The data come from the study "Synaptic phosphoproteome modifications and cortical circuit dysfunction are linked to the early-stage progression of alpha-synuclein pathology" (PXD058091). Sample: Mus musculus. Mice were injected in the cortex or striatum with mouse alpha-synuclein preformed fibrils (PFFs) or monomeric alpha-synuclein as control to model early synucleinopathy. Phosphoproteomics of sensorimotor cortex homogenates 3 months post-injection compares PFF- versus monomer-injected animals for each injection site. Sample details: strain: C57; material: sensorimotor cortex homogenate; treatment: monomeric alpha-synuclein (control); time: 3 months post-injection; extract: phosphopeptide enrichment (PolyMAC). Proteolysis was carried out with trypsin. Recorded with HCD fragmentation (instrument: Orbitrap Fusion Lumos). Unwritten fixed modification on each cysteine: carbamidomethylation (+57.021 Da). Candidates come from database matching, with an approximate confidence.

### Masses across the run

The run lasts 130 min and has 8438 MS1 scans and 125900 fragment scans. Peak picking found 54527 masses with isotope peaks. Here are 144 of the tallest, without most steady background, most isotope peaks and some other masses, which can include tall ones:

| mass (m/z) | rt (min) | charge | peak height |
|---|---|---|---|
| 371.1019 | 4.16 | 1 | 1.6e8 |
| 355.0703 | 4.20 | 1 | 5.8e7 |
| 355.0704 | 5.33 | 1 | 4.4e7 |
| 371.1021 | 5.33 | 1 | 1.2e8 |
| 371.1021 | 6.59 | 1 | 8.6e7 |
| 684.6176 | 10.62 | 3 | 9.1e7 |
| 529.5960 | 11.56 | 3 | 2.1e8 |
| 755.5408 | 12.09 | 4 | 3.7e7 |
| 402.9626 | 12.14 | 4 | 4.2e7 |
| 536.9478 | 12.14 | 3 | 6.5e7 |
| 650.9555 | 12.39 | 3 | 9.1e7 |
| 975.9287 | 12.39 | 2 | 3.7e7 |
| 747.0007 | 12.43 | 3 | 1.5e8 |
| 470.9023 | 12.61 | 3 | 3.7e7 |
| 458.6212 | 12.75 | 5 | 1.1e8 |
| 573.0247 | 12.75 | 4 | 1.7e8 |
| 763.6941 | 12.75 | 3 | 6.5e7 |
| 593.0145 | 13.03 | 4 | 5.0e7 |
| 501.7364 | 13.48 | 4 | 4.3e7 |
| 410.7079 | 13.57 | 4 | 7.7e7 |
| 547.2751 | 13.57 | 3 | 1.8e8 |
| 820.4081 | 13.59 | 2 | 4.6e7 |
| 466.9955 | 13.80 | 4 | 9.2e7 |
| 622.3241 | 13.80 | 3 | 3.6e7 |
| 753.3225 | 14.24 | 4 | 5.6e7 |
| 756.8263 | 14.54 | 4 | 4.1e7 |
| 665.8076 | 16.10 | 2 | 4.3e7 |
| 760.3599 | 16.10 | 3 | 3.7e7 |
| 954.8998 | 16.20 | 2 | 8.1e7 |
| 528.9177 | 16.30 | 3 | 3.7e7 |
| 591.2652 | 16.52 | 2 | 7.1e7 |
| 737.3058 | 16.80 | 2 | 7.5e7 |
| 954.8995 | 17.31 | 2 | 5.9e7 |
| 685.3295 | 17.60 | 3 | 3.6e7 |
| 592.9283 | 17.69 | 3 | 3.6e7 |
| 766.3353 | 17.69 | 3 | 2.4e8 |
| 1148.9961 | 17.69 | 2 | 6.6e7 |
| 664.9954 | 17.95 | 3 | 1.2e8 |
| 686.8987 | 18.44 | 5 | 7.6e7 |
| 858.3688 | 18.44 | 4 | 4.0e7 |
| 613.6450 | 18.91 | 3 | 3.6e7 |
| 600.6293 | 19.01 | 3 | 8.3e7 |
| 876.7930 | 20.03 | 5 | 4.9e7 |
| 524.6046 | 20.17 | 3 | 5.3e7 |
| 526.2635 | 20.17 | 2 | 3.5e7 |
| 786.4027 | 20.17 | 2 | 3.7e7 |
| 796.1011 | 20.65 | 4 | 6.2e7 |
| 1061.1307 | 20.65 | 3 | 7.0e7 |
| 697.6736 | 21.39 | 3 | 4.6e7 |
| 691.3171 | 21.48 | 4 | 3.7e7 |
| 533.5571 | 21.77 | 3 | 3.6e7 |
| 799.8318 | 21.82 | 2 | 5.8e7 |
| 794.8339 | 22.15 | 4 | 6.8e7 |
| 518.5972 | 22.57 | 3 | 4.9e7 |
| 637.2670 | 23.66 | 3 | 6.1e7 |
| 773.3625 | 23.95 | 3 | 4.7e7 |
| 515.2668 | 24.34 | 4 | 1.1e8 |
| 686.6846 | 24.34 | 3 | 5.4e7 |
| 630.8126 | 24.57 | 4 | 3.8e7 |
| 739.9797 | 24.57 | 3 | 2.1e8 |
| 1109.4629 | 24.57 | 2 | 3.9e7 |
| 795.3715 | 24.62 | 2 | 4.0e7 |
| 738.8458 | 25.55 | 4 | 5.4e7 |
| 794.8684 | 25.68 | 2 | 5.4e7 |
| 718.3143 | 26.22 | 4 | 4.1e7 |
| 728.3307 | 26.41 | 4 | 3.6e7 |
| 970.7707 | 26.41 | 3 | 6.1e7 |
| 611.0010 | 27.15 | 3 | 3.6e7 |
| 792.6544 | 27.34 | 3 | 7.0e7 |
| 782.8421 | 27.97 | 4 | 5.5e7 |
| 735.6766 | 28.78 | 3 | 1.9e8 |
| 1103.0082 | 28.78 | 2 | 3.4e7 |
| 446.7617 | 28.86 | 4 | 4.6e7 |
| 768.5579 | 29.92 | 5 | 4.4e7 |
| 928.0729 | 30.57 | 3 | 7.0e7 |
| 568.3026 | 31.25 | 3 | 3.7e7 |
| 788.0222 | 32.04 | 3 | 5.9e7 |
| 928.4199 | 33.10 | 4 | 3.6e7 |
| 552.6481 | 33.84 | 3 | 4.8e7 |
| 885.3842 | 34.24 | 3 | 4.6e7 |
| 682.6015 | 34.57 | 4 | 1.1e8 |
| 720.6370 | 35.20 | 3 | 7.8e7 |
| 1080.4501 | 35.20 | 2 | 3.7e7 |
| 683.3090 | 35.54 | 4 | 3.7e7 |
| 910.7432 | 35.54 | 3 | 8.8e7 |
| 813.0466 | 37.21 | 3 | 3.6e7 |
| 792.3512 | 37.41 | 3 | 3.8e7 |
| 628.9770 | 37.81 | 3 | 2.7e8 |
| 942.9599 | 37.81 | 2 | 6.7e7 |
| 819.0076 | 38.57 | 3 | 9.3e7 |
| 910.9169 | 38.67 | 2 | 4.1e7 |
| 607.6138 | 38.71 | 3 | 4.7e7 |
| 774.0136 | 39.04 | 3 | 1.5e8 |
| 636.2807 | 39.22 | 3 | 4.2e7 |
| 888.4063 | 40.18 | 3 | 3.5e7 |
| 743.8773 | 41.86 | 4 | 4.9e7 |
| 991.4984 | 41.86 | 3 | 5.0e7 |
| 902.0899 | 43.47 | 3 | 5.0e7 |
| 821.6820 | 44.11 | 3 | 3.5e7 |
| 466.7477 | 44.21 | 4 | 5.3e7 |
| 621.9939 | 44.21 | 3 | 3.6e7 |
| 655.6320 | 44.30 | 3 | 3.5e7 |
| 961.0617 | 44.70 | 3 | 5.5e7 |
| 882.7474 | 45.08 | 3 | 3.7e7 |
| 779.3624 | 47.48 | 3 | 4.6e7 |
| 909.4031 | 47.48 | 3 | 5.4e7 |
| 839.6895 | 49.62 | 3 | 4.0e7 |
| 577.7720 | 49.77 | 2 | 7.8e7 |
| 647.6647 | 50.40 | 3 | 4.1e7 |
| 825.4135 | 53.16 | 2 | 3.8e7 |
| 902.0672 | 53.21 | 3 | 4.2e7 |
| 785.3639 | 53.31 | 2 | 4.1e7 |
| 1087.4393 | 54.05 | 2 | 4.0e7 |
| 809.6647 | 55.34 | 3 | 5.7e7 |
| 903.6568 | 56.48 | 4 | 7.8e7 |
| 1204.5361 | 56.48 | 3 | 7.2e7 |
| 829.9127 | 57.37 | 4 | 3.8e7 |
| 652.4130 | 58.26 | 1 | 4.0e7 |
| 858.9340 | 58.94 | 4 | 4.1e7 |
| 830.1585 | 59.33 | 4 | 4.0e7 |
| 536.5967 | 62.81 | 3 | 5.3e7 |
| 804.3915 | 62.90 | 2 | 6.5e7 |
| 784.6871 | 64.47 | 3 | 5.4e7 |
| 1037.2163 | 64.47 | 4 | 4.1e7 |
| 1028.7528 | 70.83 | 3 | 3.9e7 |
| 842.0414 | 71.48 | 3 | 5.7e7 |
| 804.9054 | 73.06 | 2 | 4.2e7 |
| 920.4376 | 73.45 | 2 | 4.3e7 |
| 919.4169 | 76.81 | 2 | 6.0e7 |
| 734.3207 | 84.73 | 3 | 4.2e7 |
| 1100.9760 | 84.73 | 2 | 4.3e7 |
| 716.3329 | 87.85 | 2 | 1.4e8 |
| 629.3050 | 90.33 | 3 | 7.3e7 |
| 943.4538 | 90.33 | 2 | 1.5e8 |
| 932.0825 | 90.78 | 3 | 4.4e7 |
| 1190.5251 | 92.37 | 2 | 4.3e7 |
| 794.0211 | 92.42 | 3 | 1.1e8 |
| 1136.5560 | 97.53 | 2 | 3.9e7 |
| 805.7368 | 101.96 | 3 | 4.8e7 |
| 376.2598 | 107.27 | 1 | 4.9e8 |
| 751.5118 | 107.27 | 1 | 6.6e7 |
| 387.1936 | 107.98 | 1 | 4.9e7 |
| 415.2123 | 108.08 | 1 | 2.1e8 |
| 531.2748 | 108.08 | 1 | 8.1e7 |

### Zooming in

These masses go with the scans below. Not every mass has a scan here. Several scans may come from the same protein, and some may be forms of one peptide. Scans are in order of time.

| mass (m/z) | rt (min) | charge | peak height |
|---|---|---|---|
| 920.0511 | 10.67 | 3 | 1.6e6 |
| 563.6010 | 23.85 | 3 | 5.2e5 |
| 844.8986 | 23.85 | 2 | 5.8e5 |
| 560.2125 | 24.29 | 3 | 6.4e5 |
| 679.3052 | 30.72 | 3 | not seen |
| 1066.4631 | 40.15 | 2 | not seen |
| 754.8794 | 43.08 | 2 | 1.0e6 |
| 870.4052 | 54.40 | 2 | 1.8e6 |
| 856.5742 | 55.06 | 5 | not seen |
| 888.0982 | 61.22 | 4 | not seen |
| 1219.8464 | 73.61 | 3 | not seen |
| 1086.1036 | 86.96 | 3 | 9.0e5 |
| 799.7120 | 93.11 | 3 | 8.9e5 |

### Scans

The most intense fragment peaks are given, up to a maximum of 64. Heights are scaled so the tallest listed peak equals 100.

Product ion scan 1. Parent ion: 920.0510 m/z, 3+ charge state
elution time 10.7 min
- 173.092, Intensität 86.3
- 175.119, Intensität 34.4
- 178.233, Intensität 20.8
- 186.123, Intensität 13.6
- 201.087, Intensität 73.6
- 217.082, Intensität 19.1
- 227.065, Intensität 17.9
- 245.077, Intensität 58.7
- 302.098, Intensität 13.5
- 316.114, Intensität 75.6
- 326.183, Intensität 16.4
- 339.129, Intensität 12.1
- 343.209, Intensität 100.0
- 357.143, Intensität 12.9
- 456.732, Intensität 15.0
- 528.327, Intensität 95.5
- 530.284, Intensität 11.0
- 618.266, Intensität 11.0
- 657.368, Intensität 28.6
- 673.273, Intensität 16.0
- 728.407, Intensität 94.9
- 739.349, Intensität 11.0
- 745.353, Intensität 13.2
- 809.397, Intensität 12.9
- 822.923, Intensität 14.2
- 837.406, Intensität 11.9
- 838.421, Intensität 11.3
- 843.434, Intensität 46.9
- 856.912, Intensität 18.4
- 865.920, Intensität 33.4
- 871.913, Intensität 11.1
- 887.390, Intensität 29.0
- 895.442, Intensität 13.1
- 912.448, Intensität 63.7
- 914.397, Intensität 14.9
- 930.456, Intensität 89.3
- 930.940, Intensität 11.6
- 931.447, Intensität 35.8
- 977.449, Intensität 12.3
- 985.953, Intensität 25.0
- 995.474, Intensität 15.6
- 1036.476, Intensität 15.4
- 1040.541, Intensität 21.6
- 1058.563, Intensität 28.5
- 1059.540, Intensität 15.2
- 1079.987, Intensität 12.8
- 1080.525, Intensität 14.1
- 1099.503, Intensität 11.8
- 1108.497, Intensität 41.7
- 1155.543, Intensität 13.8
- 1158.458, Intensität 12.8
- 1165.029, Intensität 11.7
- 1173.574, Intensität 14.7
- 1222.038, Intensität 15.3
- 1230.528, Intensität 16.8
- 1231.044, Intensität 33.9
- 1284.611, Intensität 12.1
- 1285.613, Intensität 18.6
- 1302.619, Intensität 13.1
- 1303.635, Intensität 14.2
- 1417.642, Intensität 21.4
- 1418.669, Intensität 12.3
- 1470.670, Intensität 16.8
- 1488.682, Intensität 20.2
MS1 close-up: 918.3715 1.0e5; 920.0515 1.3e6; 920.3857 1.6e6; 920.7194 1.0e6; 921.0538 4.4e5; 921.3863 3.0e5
Call: AEDEGST(ph)EEGGKADEDKSDAEGKPAR
Estimated probability: 80%
Close rivals: AEDEGS(ph)TEEGGKADEDKSDAEGKPAR, probability 15%
Too few site-determining ions to place the modification firmly.
Protein: Transcription elongation factor A protein-like 5 (Tceal5, Q8CCT4)
Peak assignments, assuming the first: a2 = 173.092 | y1 = 175.119 | internal GK = 186.123 | b2 = 201.087 | internal ED-CO = 217.082 | internal ED-H2O = 227.065 | internal ED = 245.077 | internal DEG = 302.098 | b3 = 316.114 | y3-NH3 = 326.183 | y3 = 343.209 | y9-H2O++ = 456.732 | y5 = 528.327 | y6 = 657.368 | y7 = 728.407 | y16++ = 837.406 | y8 = 843.434 | y17-H2O++ = 856.912 | y17++ = 865.920 | p-H3PO4+++ = 887.390 | y9-H2O = 912.448 | y9 = 930.456 | y19-H2O++ = 985.953 | y20-H3PO4++ = 1036.476 | y10-H2O = 1040.541 | y10 = 1058.563 | y21-H3PO4++ = 1079.987 | y22-H3PO4++ = 1108.497 | y11 = 1173.574 | y24-H3PO4++ = 1230.528 | y12-H2O = 1284.611 | y12-NH3 = 1285.613 | y12 = 1302.619 | y13 = 1417.642 | y14-H2O = 1470.670 | y14 = 1488.682

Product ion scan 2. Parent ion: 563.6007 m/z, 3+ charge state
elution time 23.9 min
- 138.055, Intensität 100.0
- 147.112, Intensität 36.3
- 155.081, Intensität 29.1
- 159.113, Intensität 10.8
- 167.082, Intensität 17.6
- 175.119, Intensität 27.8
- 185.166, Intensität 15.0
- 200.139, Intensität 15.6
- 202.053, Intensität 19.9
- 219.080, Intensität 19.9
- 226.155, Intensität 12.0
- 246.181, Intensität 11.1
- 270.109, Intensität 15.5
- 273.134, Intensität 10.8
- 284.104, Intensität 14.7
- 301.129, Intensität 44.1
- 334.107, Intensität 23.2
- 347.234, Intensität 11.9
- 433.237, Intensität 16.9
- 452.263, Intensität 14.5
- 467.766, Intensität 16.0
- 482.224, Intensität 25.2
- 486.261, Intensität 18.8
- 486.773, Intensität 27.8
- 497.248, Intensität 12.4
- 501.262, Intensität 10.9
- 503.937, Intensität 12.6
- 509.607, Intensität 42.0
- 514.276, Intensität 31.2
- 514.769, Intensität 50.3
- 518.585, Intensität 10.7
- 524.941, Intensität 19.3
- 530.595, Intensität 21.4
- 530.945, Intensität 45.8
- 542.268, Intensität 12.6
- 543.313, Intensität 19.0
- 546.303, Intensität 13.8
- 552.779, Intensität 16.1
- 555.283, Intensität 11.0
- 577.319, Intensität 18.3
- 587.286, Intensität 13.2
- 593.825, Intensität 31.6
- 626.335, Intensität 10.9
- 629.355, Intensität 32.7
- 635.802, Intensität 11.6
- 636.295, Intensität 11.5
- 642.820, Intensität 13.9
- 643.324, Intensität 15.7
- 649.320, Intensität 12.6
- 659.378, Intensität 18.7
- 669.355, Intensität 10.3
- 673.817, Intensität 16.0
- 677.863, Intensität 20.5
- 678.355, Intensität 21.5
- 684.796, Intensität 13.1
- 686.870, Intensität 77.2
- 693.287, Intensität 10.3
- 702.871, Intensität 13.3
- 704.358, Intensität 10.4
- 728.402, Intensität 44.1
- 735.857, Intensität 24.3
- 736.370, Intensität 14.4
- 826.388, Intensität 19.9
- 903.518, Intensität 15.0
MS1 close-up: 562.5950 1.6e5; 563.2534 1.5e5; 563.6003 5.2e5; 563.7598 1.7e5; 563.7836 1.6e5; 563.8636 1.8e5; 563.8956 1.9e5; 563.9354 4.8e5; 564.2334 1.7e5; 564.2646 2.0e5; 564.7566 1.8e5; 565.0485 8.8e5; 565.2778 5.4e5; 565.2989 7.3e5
Call: AM(ox)DATLS(ph)PTKTETVK
Estimated probability: 99%
Protein: Microtubule-actin cross-linking factor 1, isoforms 1/2/3/4 (Macf1, Q9QXZ0)
Peak assignments: y1 = 147.112 | b2-CH4SO = 155.081 | b2 = 219.080 | y2 = 246.181 | b3-CH4SO = 270.109 | b3 = 334.107 | y3 = 347.234 | y8++ = 452.263 | y9-H3PO4++ = 486.773 | p-H3PO4+++ = 530.945 | p-CH4SO+++ = 542.268 | y10-H3PO4++ = 543.313 | y5 = 577.319 | y12-H3PO4++ = 629.355 | y11++ = 642.820 | y11++ iso1 = 643.324 | y12++ = 678.355 | y13-H3PO4++ = 686.870 | y13++ = 735.857 | y8 = 903.518

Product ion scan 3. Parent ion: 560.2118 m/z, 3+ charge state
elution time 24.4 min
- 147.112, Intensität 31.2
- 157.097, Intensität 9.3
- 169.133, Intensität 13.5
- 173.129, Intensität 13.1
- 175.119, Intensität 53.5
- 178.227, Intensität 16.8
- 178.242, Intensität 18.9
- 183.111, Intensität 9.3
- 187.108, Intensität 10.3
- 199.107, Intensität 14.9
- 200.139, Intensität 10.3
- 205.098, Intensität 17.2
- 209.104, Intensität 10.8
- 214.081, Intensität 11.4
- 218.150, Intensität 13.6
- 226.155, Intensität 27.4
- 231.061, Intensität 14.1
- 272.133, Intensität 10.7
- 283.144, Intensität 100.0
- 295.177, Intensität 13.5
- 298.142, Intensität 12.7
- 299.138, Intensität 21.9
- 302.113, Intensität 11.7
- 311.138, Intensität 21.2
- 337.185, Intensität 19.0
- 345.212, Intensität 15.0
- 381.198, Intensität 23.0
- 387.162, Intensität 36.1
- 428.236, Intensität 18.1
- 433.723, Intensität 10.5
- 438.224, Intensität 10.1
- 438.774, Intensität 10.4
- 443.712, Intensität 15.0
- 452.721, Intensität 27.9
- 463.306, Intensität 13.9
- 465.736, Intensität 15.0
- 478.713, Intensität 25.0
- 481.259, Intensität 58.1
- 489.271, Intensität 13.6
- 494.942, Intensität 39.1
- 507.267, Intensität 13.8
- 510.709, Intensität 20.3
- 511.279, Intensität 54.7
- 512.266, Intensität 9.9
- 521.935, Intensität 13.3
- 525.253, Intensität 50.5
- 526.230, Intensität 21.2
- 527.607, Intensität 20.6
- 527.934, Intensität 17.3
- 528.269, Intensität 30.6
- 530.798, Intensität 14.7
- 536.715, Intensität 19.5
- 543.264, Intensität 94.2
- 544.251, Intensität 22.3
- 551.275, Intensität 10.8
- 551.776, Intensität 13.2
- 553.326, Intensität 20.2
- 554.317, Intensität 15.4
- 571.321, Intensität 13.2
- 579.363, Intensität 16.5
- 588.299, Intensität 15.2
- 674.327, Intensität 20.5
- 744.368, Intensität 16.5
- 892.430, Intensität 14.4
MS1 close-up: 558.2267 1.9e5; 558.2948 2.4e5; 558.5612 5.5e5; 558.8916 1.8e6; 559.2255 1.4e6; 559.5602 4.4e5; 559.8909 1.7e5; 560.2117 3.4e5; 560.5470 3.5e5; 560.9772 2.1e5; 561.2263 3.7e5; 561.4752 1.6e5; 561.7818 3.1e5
Call: unknown

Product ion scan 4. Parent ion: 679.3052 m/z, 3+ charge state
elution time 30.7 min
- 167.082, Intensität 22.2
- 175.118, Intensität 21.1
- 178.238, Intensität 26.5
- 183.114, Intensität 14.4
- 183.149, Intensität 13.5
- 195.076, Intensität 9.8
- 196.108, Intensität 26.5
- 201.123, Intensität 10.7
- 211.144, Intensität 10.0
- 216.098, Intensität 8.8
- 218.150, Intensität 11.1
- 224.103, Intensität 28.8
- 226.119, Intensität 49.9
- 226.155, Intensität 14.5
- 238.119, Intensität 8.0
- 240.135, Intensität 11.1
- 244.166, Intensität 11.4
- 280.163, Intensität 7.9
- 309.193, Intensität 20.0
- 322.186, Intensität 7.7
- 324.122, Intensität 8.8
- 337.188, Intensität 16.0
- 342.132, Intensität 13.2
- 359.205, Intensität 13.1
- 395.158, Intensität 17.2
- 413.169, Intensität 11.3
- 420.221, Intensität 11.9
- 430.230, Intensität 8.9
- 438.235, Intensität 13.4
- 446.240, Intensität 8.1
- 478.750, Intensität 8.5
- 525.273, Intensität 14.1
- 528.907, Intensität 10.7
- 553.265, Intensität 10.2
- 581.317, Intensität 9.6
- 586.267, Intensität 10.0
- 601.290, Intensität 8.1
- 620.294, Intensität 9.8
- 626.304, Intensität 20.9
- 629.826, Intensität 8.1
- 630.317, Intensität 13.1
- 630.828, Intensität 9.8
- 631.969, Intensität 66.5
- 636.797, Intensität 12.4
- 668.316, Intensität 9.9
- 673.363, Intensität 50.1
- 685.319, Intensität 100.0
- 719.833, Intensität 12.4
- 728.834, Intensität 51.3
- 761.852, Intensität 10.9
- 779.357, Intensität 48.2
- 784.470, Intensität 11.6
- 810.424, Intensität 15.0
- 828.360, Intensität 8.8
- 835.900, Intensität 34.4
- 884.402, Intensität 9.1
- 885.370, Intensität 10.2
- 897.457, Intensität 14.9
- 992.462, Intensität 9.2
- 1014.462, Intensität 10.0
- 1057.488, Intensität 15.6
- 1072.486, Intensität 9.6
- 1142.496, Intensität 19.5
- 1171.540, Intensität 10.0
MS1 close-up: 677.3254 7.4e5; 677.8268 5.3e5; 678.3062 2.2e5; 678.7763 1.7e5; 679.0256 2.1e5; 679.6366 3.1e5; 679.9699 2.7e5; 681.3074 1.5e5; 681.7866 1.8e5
Call: TS(ph)PLTSPTNCSHGGLSPSR
Estimated probability: 80%
Close rivals: T(ph)SPLTSPTNCSHGGLSPSR, probability 15%
Too few site-determining ions to place the modification firmly.
Protein: CLIP-associating protein 1 (Clasp1, Q80TV8)
Peak assignments, assuming the first: y1 = 175.118 | y5++ = 280.163 | y7++ = 337.188 | y3 = 359.205 | y4 = 446.240 | y11++ = 586.267 | y12++ = 636.797 | y7 = 673.363 | y13++ = 685.319 | y14-H2O++ = 719.833 | y14++ = 728.834 | y15++ = 779.357 | y8 = 810.424 | y16++ = 835.900 | y9 = 897.457 | y10 = 1057.488 | y11 = 1171.540

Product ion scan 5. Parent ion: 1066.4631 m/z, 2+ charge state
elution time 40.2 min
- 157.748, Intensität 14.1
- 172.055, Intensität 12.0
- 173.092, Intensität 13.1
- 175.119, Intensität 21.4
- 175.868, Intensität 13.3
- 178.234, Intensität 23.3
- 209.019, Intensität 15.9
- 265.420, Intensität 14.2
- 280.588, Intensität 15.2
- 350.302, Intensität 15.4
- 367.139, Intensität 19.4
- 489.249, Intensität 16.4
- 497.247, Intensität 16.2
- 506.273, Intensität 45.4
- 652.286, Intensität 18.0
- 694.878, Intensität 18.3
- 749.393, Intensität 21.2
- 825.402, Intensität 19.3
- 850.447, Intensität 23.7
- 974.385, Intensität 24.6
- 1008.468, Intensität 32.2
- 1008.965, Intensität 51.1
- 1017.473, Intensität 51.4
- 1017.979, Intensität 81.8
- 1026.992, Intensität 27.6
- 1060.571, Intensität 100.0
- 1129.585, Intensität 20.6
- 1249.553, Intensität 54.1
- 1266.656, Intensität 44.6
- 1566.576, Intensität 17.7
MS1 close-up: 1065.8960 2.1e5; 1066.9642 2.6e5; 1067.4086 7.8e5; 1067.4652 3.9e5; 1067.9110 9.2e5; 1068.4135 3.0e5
Call: DNHSQADHS(ph)PLTTAAPFSR
Estimated probability: 98%
Protein: SH3 domain-binding protein 1 (Sh3bp1, P55194)
Peak assignments: internal TA = 173.092 | y1 = 175.119 | b3 = 367.139 | y4-NH3 = 489.249 | y4 = 506.273 | y7 = 749.393 | y8 = 850.447 | b9-H3PO4 = 974.385 | y18++ = 1008.965 | p-H3PO4++ = 1017.473 | p-H3PO4++ iso1 = 1017.979 | y10 = 1060.571 | y11-H3PO4 = 1129.585 | y12-H3PO4 = 1266.656

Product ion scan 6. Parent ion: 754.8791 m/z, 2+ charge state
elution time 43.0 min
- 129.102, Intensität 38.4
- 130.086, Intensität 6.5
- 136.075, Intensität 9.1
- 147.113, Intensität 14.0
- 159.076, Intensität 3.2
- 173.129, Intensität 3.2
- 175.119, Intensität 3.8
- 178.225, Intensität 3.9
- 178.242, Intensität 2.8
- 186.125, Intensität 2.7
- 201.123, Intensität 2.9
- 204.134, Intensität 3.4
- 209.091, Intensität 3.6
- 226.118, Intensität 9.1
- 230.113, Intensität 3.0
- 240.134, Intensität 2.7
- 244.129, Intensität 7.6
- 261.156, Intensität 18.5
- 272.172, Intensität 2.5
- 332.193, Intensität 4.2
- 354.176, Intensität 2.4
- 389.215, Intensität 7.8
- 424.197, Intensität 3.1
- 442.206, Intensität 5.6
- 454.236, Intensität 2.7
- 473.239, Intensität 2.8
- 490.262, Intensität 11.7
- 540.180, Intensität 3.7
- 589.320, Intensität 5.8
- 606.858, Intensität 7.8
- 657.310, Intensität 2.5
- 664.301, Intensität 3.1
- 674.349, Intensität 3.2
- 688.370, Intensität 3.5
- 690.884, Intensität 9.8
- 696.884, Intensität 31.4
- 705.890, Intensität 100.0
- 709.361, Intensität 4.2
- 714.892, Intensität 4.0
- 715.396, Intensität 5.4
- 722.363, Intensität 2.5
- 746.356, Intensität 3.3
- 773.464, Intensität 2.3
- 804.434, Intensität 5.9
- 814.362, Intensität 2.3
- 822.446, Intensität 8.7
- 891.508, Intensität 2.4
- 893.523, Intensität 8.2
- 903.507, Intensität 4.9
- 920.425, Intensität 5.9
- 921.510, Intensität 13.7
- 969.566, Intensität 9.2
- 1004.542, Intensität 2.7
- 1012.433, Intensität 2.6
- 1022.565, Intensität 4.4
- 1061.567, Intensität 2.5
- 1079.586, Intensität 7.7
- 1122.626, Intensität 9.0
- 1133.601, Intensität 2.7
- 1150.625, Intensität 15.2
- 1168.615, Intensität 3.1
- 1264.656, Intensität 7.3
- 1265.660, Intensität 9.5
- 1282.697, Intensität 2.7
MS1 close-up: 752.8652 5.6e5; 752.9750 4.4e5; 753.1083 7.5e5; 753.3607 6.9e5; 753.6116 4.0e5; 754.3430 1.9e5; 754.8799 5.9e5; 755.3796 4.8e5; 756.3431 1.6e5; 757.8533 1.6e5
Call: (ac)-SS(ph)SRPVALVTGANK
Estimated probability: 65%
Close rivals: (ac)-S(ph)SSRPVALVTGANK, probability 30%; (ac)-SSS(ph)RPVALVTGANK, probability 5%
Too few site-determining ions to place the modification firmly.
Protein: Carbonyl reductase [NADPH] 1 (Cbr1, P48758)
Peak assignments, assuming the first: y1-H2O = 129.102 | y1-NH3 = 130.086 | y1 = 147.113 | internal TG = 159.076 | internal VT-CO = 173.129 | internal VT = 201.123 | internal TGA = 230.113 | y2-NH3 = 244.129 | y2 = 261.156 | y3 = 332.193 | y4 = 389.215 | b4-H3PO4 = 442.206 | y5-NH3 = 473.239 | y5 = 490.262 | b4 = 540.180 | y12++ = 606.858 | p-H3PO4++ = 705.890 | b7-H3PO4 = 709.361 | p-NH3++ = 746.356 | b8-H3PO4 = 822.446 | b8 = 920.425 | b9-H3PO4 = 921.510 | y10 = 969.566 | b10-H3PO4 = 1022.565 | b11-H3PO4 = 1079.586 | b12-H3PO4 = 1150.625 | b13-H3PO4 = 1264.656 | b13-H3PO4 iso1 = 1265.660

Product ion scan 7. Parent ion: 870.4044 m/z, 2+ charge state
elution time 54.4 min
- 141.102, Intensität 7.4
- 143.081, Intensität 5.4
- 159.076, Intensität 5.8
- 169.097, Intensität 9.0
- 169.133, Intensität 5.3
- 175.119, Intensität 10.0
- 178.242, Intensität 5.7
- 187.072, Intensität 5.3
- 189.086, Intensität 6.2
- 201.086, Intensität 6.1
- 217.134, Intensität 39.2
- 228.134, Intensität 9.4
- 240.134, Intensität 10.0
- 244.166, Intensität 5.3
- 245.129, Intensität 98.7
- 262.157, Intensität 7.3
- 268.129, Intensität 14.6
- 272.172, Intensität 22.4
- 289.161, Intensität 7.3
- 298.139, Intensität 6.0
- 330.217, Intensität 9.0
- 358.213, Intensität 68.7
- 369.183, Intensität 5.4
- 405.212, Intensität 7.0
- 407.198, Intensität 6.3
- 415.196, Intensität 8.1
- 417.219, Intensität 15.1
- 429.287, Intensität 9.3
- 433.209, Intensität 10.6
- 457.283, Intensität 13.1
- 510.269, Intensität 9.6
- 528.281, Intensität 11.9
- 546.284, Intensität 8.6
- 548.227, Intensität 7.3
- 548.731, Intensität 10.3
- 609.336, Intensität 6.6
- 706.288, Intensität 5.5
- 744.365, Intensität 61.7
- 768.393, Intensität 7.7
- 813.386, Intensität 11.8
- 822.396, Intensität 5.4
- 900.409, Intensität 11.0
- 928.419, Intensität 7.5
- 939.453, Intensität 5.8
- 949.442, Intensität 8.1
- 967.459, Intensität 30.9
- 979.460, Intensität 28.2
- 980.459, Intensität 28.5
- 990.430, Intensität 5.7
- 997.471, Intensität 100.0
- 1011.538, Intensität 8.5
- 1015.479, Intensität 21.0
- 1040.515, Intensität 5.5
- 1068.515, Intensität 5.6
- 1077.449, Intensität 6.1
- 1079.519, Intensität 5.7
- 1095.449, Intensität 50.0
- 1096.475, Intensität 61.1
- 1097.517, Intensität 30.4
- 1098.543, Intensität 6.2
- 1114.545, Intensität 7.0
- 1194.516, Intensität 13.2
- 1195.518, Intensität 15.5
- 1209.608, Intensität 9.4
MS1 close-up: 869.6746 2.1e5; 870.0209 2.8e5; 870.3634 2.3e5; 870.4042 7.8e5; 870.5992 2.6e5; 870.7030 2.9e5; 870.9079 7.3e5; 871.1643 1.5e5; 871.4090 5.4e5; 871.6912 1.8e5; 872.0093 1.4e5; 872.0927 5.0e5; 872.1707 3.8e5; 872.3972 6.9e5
Call: STPFIVPSS(ph)PTEQGGR
Estimated probability: 98%
Protein: TP53-binding protein 1 (Tp53bp1, P70399)
Peak assignments: y1 = 175.119 | b2 = 189.086 | b3-H2O = 268.129 | y3 = 289.161 | internal PFI = 358.213 | a4 = 405.212 | y8-H3PO4++ = 407.198 | b4-H2O = 415.196 | y4 = 417.219 | b4 = 433.209 | internal PFIV = 457.283 | b5-H2O = 528.281 | b5 = 546.284 | y10++ = 548.227 | y7 = 744.365 | y8-H3PO4 = 813.386 | y9-H3PO4 = 900.409 | y10-H3PO4 = 997.471 | y10-H2O = 1077.449 | y10 = 1095.449 | y11 = 1194.516 | y11 iso1 = 1195.518 | y12-H3PO4 = 1209.608

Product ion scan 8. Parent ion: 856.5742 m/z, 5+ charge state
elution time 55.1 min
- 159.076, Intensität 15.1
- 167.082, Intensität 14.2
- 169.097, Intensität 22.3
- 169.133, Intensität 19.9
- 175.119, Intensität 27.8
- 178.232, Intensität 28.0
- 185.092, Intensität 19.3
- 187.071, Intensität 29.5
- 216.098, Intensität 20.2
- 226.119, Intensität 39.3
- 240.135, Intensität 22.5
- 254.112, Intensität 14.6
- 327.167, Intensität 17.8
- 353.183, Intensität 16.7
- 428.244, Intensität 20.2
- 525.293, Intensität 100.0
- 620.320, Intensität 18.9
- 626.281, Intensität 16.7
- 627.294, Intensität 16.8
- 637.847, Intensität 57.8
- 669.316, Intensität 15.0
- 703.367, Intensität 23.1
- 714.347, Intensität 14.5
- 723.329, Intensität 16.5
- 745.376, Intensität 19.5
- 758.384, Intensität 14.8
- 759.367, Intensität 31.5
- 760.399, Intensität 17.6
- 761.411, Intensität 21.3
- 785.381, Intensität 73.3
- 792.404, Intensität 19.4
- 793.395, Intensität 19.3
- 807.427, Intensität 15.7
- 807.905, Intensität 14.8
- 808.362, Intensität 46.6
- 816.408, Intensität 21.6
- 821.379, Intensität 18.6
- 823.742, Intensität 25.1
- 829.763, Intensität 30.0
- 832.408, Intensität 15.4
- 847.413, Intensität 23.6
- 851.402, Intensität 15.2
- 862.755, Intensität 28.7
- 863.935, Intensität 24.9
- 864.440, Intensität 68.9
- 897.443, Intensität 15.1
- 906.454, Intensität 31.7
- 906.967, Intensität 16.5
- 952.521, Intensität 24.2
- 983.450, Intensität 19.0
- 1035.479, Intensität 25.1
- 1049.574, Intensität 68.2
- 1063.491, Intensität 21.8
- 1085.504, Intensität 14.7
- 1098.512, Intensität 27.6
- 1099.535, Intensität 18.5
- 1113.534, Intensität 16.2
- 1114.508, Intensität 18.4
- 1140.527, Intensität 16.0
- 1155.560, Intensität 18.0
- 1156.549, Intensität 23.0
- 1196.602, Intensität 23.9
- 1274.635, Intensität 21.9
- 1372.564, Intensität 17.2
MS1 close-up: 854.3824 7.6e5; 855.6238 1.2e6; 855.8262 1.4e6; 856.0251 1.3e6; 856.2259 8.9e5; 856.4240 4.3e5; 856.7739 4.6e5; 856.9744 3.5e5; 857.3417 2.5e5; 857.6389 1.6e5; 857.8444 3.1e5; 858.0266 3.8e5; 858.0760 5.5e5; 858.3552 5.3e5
Call: GSGEKPASAPVDDTES(ph)LHS(ph)QGEEEFEMPQPPHGHVLHR
Estimated probability: 20%
Close rivals: GSGEKPASAPVDDT(ph)ES(ph)LHSQGEEEFEMPQPPHGHVLHR, probability 20%; GSGEKPASAPVDDT(ph)ESLHS(ph)QGEEEFEMPQPPHGHVLHR, probability 15%; another sequence or form, probability 45%
Too few site-determining ions to place the modification firmly.
Protein: TP53-binding protein 1 (Tp53bp1, P70399), if the peptide is right
Peak assignments, assuming the first: y1 = 175.119 | internal PASA = 327.167 | y7++ = 428.244 | y9++ = 525.293 | y11++ = 637.847 | y12++ = 703.367 | b8 = 714.347 | y13-NH3++ = 759.367 | b9 = 785.381 | y14-H2O++ = 832.408 | y8 = 952.521 | y9 = 1049.574 | y18++ = 1063.491

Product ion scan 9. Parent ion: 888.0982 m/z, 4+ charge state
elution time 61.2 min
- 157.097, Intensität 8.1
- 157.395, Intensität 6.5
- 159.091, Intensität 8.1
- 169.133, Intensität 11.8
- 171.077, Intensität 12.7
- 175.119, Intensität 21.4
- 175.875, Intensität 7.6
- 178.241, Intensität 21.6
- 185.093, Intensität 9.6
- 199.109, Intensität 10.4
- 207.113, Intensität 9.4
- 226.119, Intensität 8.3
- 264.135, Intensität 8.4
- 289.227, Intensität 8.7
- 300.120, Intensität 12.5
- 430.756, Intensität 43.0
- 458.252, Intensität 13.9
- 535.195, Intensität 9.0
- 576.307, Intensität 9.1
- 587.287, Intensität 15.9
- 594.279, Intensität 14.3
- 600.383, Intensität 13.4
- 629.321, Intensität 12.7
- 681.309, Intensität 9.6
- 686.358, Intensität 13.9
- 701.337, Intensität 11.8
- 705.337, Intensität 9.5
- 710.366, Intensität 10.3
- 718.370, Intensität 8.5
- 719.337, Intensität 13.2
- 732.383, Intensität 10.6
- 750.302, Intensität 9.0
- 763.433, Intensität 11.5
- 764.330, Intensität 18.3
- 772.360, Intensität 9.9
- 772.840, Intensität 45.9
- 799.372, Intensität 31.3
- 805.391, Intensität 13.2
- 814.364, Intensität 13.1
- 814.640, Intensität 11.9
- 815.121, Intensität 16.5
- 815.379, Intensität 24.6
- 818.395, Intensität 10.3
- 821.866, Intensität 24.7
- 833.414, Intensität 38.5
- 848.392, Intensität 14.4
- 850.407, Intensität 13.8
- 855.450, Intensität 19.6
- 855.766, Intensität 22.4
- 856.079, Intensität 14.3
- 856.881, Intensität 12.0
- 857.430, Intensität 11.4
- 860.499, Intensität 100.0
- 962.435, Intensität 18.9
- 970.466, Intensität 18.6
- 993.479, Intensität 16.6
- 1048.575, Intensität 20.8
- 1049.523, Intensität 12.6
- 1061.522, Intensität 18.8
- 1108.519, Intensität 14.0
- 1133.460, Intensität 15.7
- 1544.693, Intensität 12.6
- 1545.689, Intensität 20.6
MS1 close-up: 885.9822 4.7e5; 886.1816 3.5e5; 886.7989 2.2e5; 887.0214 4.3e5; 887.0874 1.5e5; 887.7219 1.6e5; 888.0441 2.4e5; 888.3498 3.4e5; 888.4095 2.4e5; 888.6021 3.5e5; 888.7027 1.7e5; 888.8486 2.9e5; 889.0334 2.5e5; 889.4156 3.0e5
Call: SVRDEVFHTDQDDPS(ph)S(ph)S(ph)DDEGMPYTRPVK
Estimated probability: 75%
Close rivals: another sequence or form, probability 25%
Protein: WD repeat-containing protein 44 (Wdr44, Q6NVE8), if the peptide is right
Peak assignments: y7++ = 430.756 | b5 = 587.287 | y5 = 600.383 | b6 = 686.358 | y6 = 763.433 | b13-NH3++ = 764.330 | b13++ = 772.840 | b7 = 833.414 | y7 = 860.499 | b8 = 970.466 | y9 = 1048.575

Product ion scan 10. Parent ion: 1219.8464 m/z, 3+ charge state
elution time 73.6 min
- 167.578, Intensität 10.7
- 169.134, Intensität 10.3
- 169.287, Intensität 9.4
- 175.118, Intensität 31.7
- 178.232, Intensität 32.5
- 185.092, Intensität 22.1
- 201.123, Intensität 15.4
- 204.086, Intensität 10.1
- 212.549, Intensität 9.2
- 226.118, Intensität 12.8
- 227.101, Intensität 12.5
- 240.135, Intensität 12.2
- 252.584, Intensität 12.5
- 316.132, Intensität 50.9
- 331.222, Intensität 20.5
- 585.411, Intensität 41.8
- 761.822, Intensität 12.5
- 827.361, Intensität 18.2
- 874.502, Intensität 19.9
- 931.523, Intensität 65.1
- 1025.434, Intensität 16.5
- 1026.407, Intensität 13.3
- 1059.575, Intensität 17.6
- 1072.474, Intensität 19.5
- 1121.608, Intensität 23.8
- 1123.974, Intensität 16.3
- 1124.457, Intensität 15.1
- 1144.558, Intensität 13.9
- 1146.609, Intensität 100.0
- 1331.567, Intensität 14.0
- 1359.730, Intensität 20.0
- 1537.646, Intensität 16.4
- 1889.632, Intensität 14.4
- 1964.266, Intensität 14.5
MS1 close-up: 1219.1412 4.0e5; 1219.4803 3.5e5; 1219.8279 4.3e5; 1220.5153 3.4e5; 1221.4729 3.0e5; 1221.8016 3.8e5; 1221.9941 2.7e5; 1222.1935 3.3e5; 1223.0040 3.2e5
Call: VTKQNS(ph)LN(deam)DECCQS(ph)DLEDNVSQGSSDALLLR with an M+1 precursor
Estimated probability: 25%
Close rivals: VTKQN(deam)S(ph)LNDECCQS(ph)DLEDNVSQGSSDALLLR with an M+1 precursor, probability 25%; VTKQNS(ph)LNDECCQS(ph)DLEDNVSQGSSDALLLR with an M+2 precursor, probability 15%; VTKQ(deam)NS(ph)LNDECCQS(ph)DLEDNVSQGSSDALLLR with an M+1 precursor, probability 5%; another sequence or form, probability 30%
Deamidation and a 13C precursor both add about 1 Da.
Protein: BTB/POZ domain-containing protein KCTD8 (Kctd8, Q50H33), if the peptide is right
Peak assignments, assuming the first: y1 = 175.118 | b2 = 201.123 | y5 = 585.411 | y8 = 874.502 | y9 = 931.523 | y10 = 1059.575 | y11 = 1146.609 | y13 = 1359.730

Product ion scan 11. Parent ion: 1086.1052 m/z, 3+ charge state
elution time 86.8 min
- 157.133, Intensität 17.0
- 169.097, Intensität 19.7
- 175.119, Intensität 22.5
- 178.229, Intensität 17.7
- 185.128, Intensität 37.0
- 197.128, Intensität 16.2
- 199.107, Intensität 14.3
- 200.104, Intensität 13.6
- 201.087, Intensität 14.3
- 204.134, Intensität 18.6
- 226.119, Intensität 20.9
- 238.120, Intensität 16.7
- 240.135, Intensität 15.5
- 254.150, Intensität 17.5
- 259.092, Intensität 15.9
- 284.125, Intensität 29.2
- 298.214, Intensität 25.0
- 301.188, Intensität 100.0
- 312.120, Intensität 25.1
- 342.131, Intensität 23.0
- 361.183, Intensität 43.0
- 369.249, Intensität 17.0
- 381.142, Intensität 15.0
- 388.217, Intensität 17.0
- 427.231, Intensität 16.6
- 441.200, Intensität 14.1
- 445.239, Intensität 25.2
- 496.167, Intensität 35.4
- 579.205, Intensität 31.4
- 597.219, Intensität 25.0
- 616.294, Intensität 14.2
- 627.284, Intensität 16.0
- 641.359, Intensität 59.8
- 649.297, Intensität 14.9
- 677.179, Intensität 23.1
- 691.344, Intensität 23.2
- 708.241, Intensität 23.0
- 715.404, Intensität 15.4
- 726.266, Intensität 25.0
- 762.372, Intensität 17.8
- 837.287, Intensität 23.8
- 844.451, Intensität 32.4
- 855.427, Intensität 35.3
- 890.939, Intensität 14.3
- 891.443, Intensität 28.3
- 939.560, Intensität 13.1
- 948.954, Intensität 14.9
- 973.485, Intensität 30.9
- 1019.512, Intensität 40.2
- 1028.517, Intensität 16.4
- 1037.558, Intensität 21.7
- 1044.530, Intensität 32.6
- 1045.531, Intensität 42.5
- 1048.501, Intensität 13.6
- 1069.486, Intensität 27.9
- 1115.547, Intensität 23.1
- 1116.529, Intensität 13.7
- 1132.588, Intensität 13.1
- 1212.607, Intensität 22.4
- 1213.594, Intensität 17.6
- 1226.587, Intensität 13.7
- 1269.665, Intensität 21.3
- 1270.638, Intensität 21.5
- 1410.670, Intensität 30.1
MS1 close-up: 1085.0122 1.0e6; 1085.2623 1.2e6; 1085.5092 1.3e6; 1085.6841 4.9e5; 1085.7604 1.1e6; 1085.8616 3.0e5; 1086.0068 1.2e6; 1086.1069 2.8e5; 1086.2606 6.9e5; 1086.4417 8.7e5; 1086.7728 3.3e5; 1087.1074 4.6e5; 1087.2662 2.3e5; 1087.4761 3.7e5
Call: (ac)-ASES(ph)DT(ph)EEFYDAPEDVHLGTGYPVGSPGK
Estimated probability: 40%
Close rivals: (ac)-ASES(ph)DTEEFY(ph)DAPEDVHLGTGYPVGSPGK, probability 15%; (ac)-AS(ph)ESDT(ph)EEFYDAPEDVHLGTGYPVGSPGK, probability 10%; (ac)-ASESDT(ph)EEFY(ph)DAPEDVHLGTGYPVGSPGK, probability 10%; another sequence or form, probability 25%
Too few site-determining ions to place the modification firmly.
Protein: WD repeat-containing protein 44 (Wdr44, Q6NVE8), if the peptide is right
Peak assignments, assuming the first: b2 = 201.087 | y2 = 204.134 | internal PVG = 254.150 | internal DAP = 284.125 | y3 = 301.188 | b3-H2O = 312.120 | internal PED = 342.131 | y4 = 388.217 | y5-H2O = 427.231 | internal PEDV = 441.200 | y5 = 445.239 | y7 = 641.359 | internal PEDVHL = 691.344 | y17++ = 855.427 | y18++ = 890.939 | y18++ iso1 = 891.443 | y11 = 1019.512 | y12 = 1132.588 | y13 = 1269.665

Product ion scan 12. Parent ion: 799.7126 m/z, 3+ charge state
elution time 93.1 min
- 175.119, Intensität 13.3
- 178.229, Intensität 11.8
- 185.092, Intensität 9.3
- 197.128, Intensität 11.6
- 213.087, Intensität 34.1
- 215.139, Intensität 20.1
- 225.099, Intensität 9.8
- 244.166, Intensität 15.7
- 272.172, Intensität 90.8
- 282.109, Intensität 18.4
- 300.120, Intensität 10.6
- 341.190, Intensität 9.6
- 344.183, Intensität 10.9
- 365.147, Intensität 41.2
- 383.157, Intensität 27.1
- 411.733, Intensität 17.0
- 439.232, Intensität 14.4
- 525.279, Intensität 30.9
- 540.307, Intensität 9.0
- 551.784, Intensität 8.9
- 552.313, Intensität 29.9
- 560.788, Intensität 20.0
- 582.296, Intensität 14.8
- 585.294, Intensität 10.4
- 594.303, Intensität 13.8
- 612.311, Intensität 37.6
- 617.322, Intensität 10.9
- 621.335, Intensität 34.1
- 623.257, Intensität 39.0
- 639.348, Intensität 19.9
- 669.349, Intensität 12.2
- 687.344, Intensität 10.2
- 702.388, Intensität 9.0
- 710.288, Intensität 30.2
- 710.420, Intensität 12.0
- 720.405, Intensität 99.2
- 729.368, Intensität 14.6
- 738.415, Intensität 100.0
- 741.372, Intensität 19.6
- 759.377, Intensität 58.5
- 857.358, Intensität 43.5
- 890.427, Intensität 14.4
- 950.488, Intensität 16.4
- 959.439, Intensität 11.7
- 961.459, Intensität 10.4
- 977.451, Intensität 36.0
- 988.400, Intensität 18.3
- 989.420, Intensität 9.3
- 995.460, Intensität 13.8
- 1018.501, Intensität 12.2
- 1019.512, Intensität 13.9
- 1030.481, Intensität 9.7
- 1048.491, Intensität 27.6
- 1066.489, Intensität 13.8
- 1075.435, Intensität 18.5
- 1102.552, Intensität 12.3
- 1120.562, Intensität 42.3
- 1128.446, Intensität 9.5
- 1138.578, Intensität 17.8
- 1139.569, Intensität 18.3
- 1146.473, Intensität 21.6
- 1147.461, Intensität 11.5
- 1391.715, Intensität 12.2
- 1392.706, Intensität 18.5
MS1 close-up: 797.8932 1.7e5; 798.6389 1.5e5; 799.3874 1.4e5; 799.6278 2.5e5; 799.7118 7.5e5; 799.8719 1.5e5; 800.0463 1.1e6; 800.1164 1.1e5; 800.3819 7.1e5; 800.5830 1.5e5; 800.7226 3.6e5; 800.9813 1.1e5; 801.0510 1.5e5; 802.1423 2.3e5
Call: HSTLLSVPDSTLASMFSPSS(ph)PR
Estimated probability: 95%
Protein: BTB/POZ domain-containing protein KCTD8 (Kctd8, Q50H33)
Peak assignments: y1 = 175.119 | internal SP = 185.092 | internal VP = 197.128 | internal PD = 213.087 | internal TL = 215.139 | b2 = 225.099 | y2 = 272.172 | internal PDS-H2O = 282.109 | internal PDS = 300.120 | y3-H3PO4 = 341.190 | b4 = 439.232 | y5-H3PO4 = 525.279 | b5 = 552.313 | b11-H2O++ = 560.788 | internal PDSTLA = 585.294 | y6-H3PO4 = 612.311 | b12-H2O++ = 617.322 | b6-H2O = 621.335 | y5 = 623.257 | b6 = 639.348 | y6 = 710.288 | a7 = 710.420 | b7-H2O = 720.405 | b7 = 738.415 | y7-H3PO4 = 759.377 | y7 = 857.358 | y8-H3PO4 = 890.427 | b9 = 950.488 | y9-H3PO4 = 977.451 | y8 = 988.400 | b10-H2O = 1019.512 | y10-H3PO4 = 1048.491 | y9 = 1075.435 | b11-H2O = 1120.562 | y10-H2O = 1128.446 | b11 = 1138.578 | y10 = 1146.473 | b14-H2O = 1391.715

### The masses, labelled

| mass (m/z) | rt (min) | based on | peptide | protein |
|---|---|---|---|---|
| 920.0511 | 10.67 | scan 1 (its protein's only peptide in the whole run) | AEDEGST(ph)EEGGKADEDKSDAEGKPAR (site uncertain) | Tceal5 (rests on one peptide) |
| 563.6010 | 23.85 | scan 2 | AM(ox)DATLS(ph)PTKTETVK | Macf1 |
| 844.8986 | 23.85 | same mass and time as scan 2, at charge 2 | AM(ox)DATLS(ph)PTKTETVK | Macf1 |
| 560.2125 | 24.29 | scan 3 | unknown | - |
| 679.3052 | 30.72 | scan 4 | TS(ph)PLTSPTNCSHGGLSPSR (site uncertain) | Clasp1 |
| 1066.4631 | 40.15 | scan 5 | DNHSQADHS(ph)PLTTAAPFSR | Sh3bp1 |
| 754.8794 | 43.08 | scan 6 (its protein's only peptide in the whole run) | (ac)-SS(ph)SRPVALVTGANK (site uncertain) | Cbr1 (rests on one peptide) |
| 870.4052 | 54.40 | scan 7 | STPFIVPSS(ph)PTEQGGR | Tp53bp1 |
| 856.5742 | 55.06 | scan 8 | GSGEKPASAPVDDTES(ph)LHS(ph)QGEEEFEMPQPPHGHVLHR (only a guess) | Tp53bp1, if the peptide is right |
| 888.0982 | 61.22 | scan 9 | SVRDEVFHTDQDDPS(ph)S(ph)S(ph)DDEGMPYTRPVK (uncertain) | Wdr44, if the peptide is right |
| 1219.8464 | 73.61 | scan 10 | VTKQNS(ph)LN(deam)DECCQS(ph)DLEDNVSQGSSDALLLR with an M+1 precursor (only a guess) | Kctd8, if the peptide is right |
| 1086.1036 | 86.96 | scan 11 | (ac)-ASES(ph)DT(ph)EEFYDAPEDVHLGTGYPVGSPGK (only a guess) | Wdr44, if the peptide is right |
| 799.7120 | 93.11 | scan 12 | HSTLLSVPDSTLASMFSPSS(ph)PR | Kctd8 |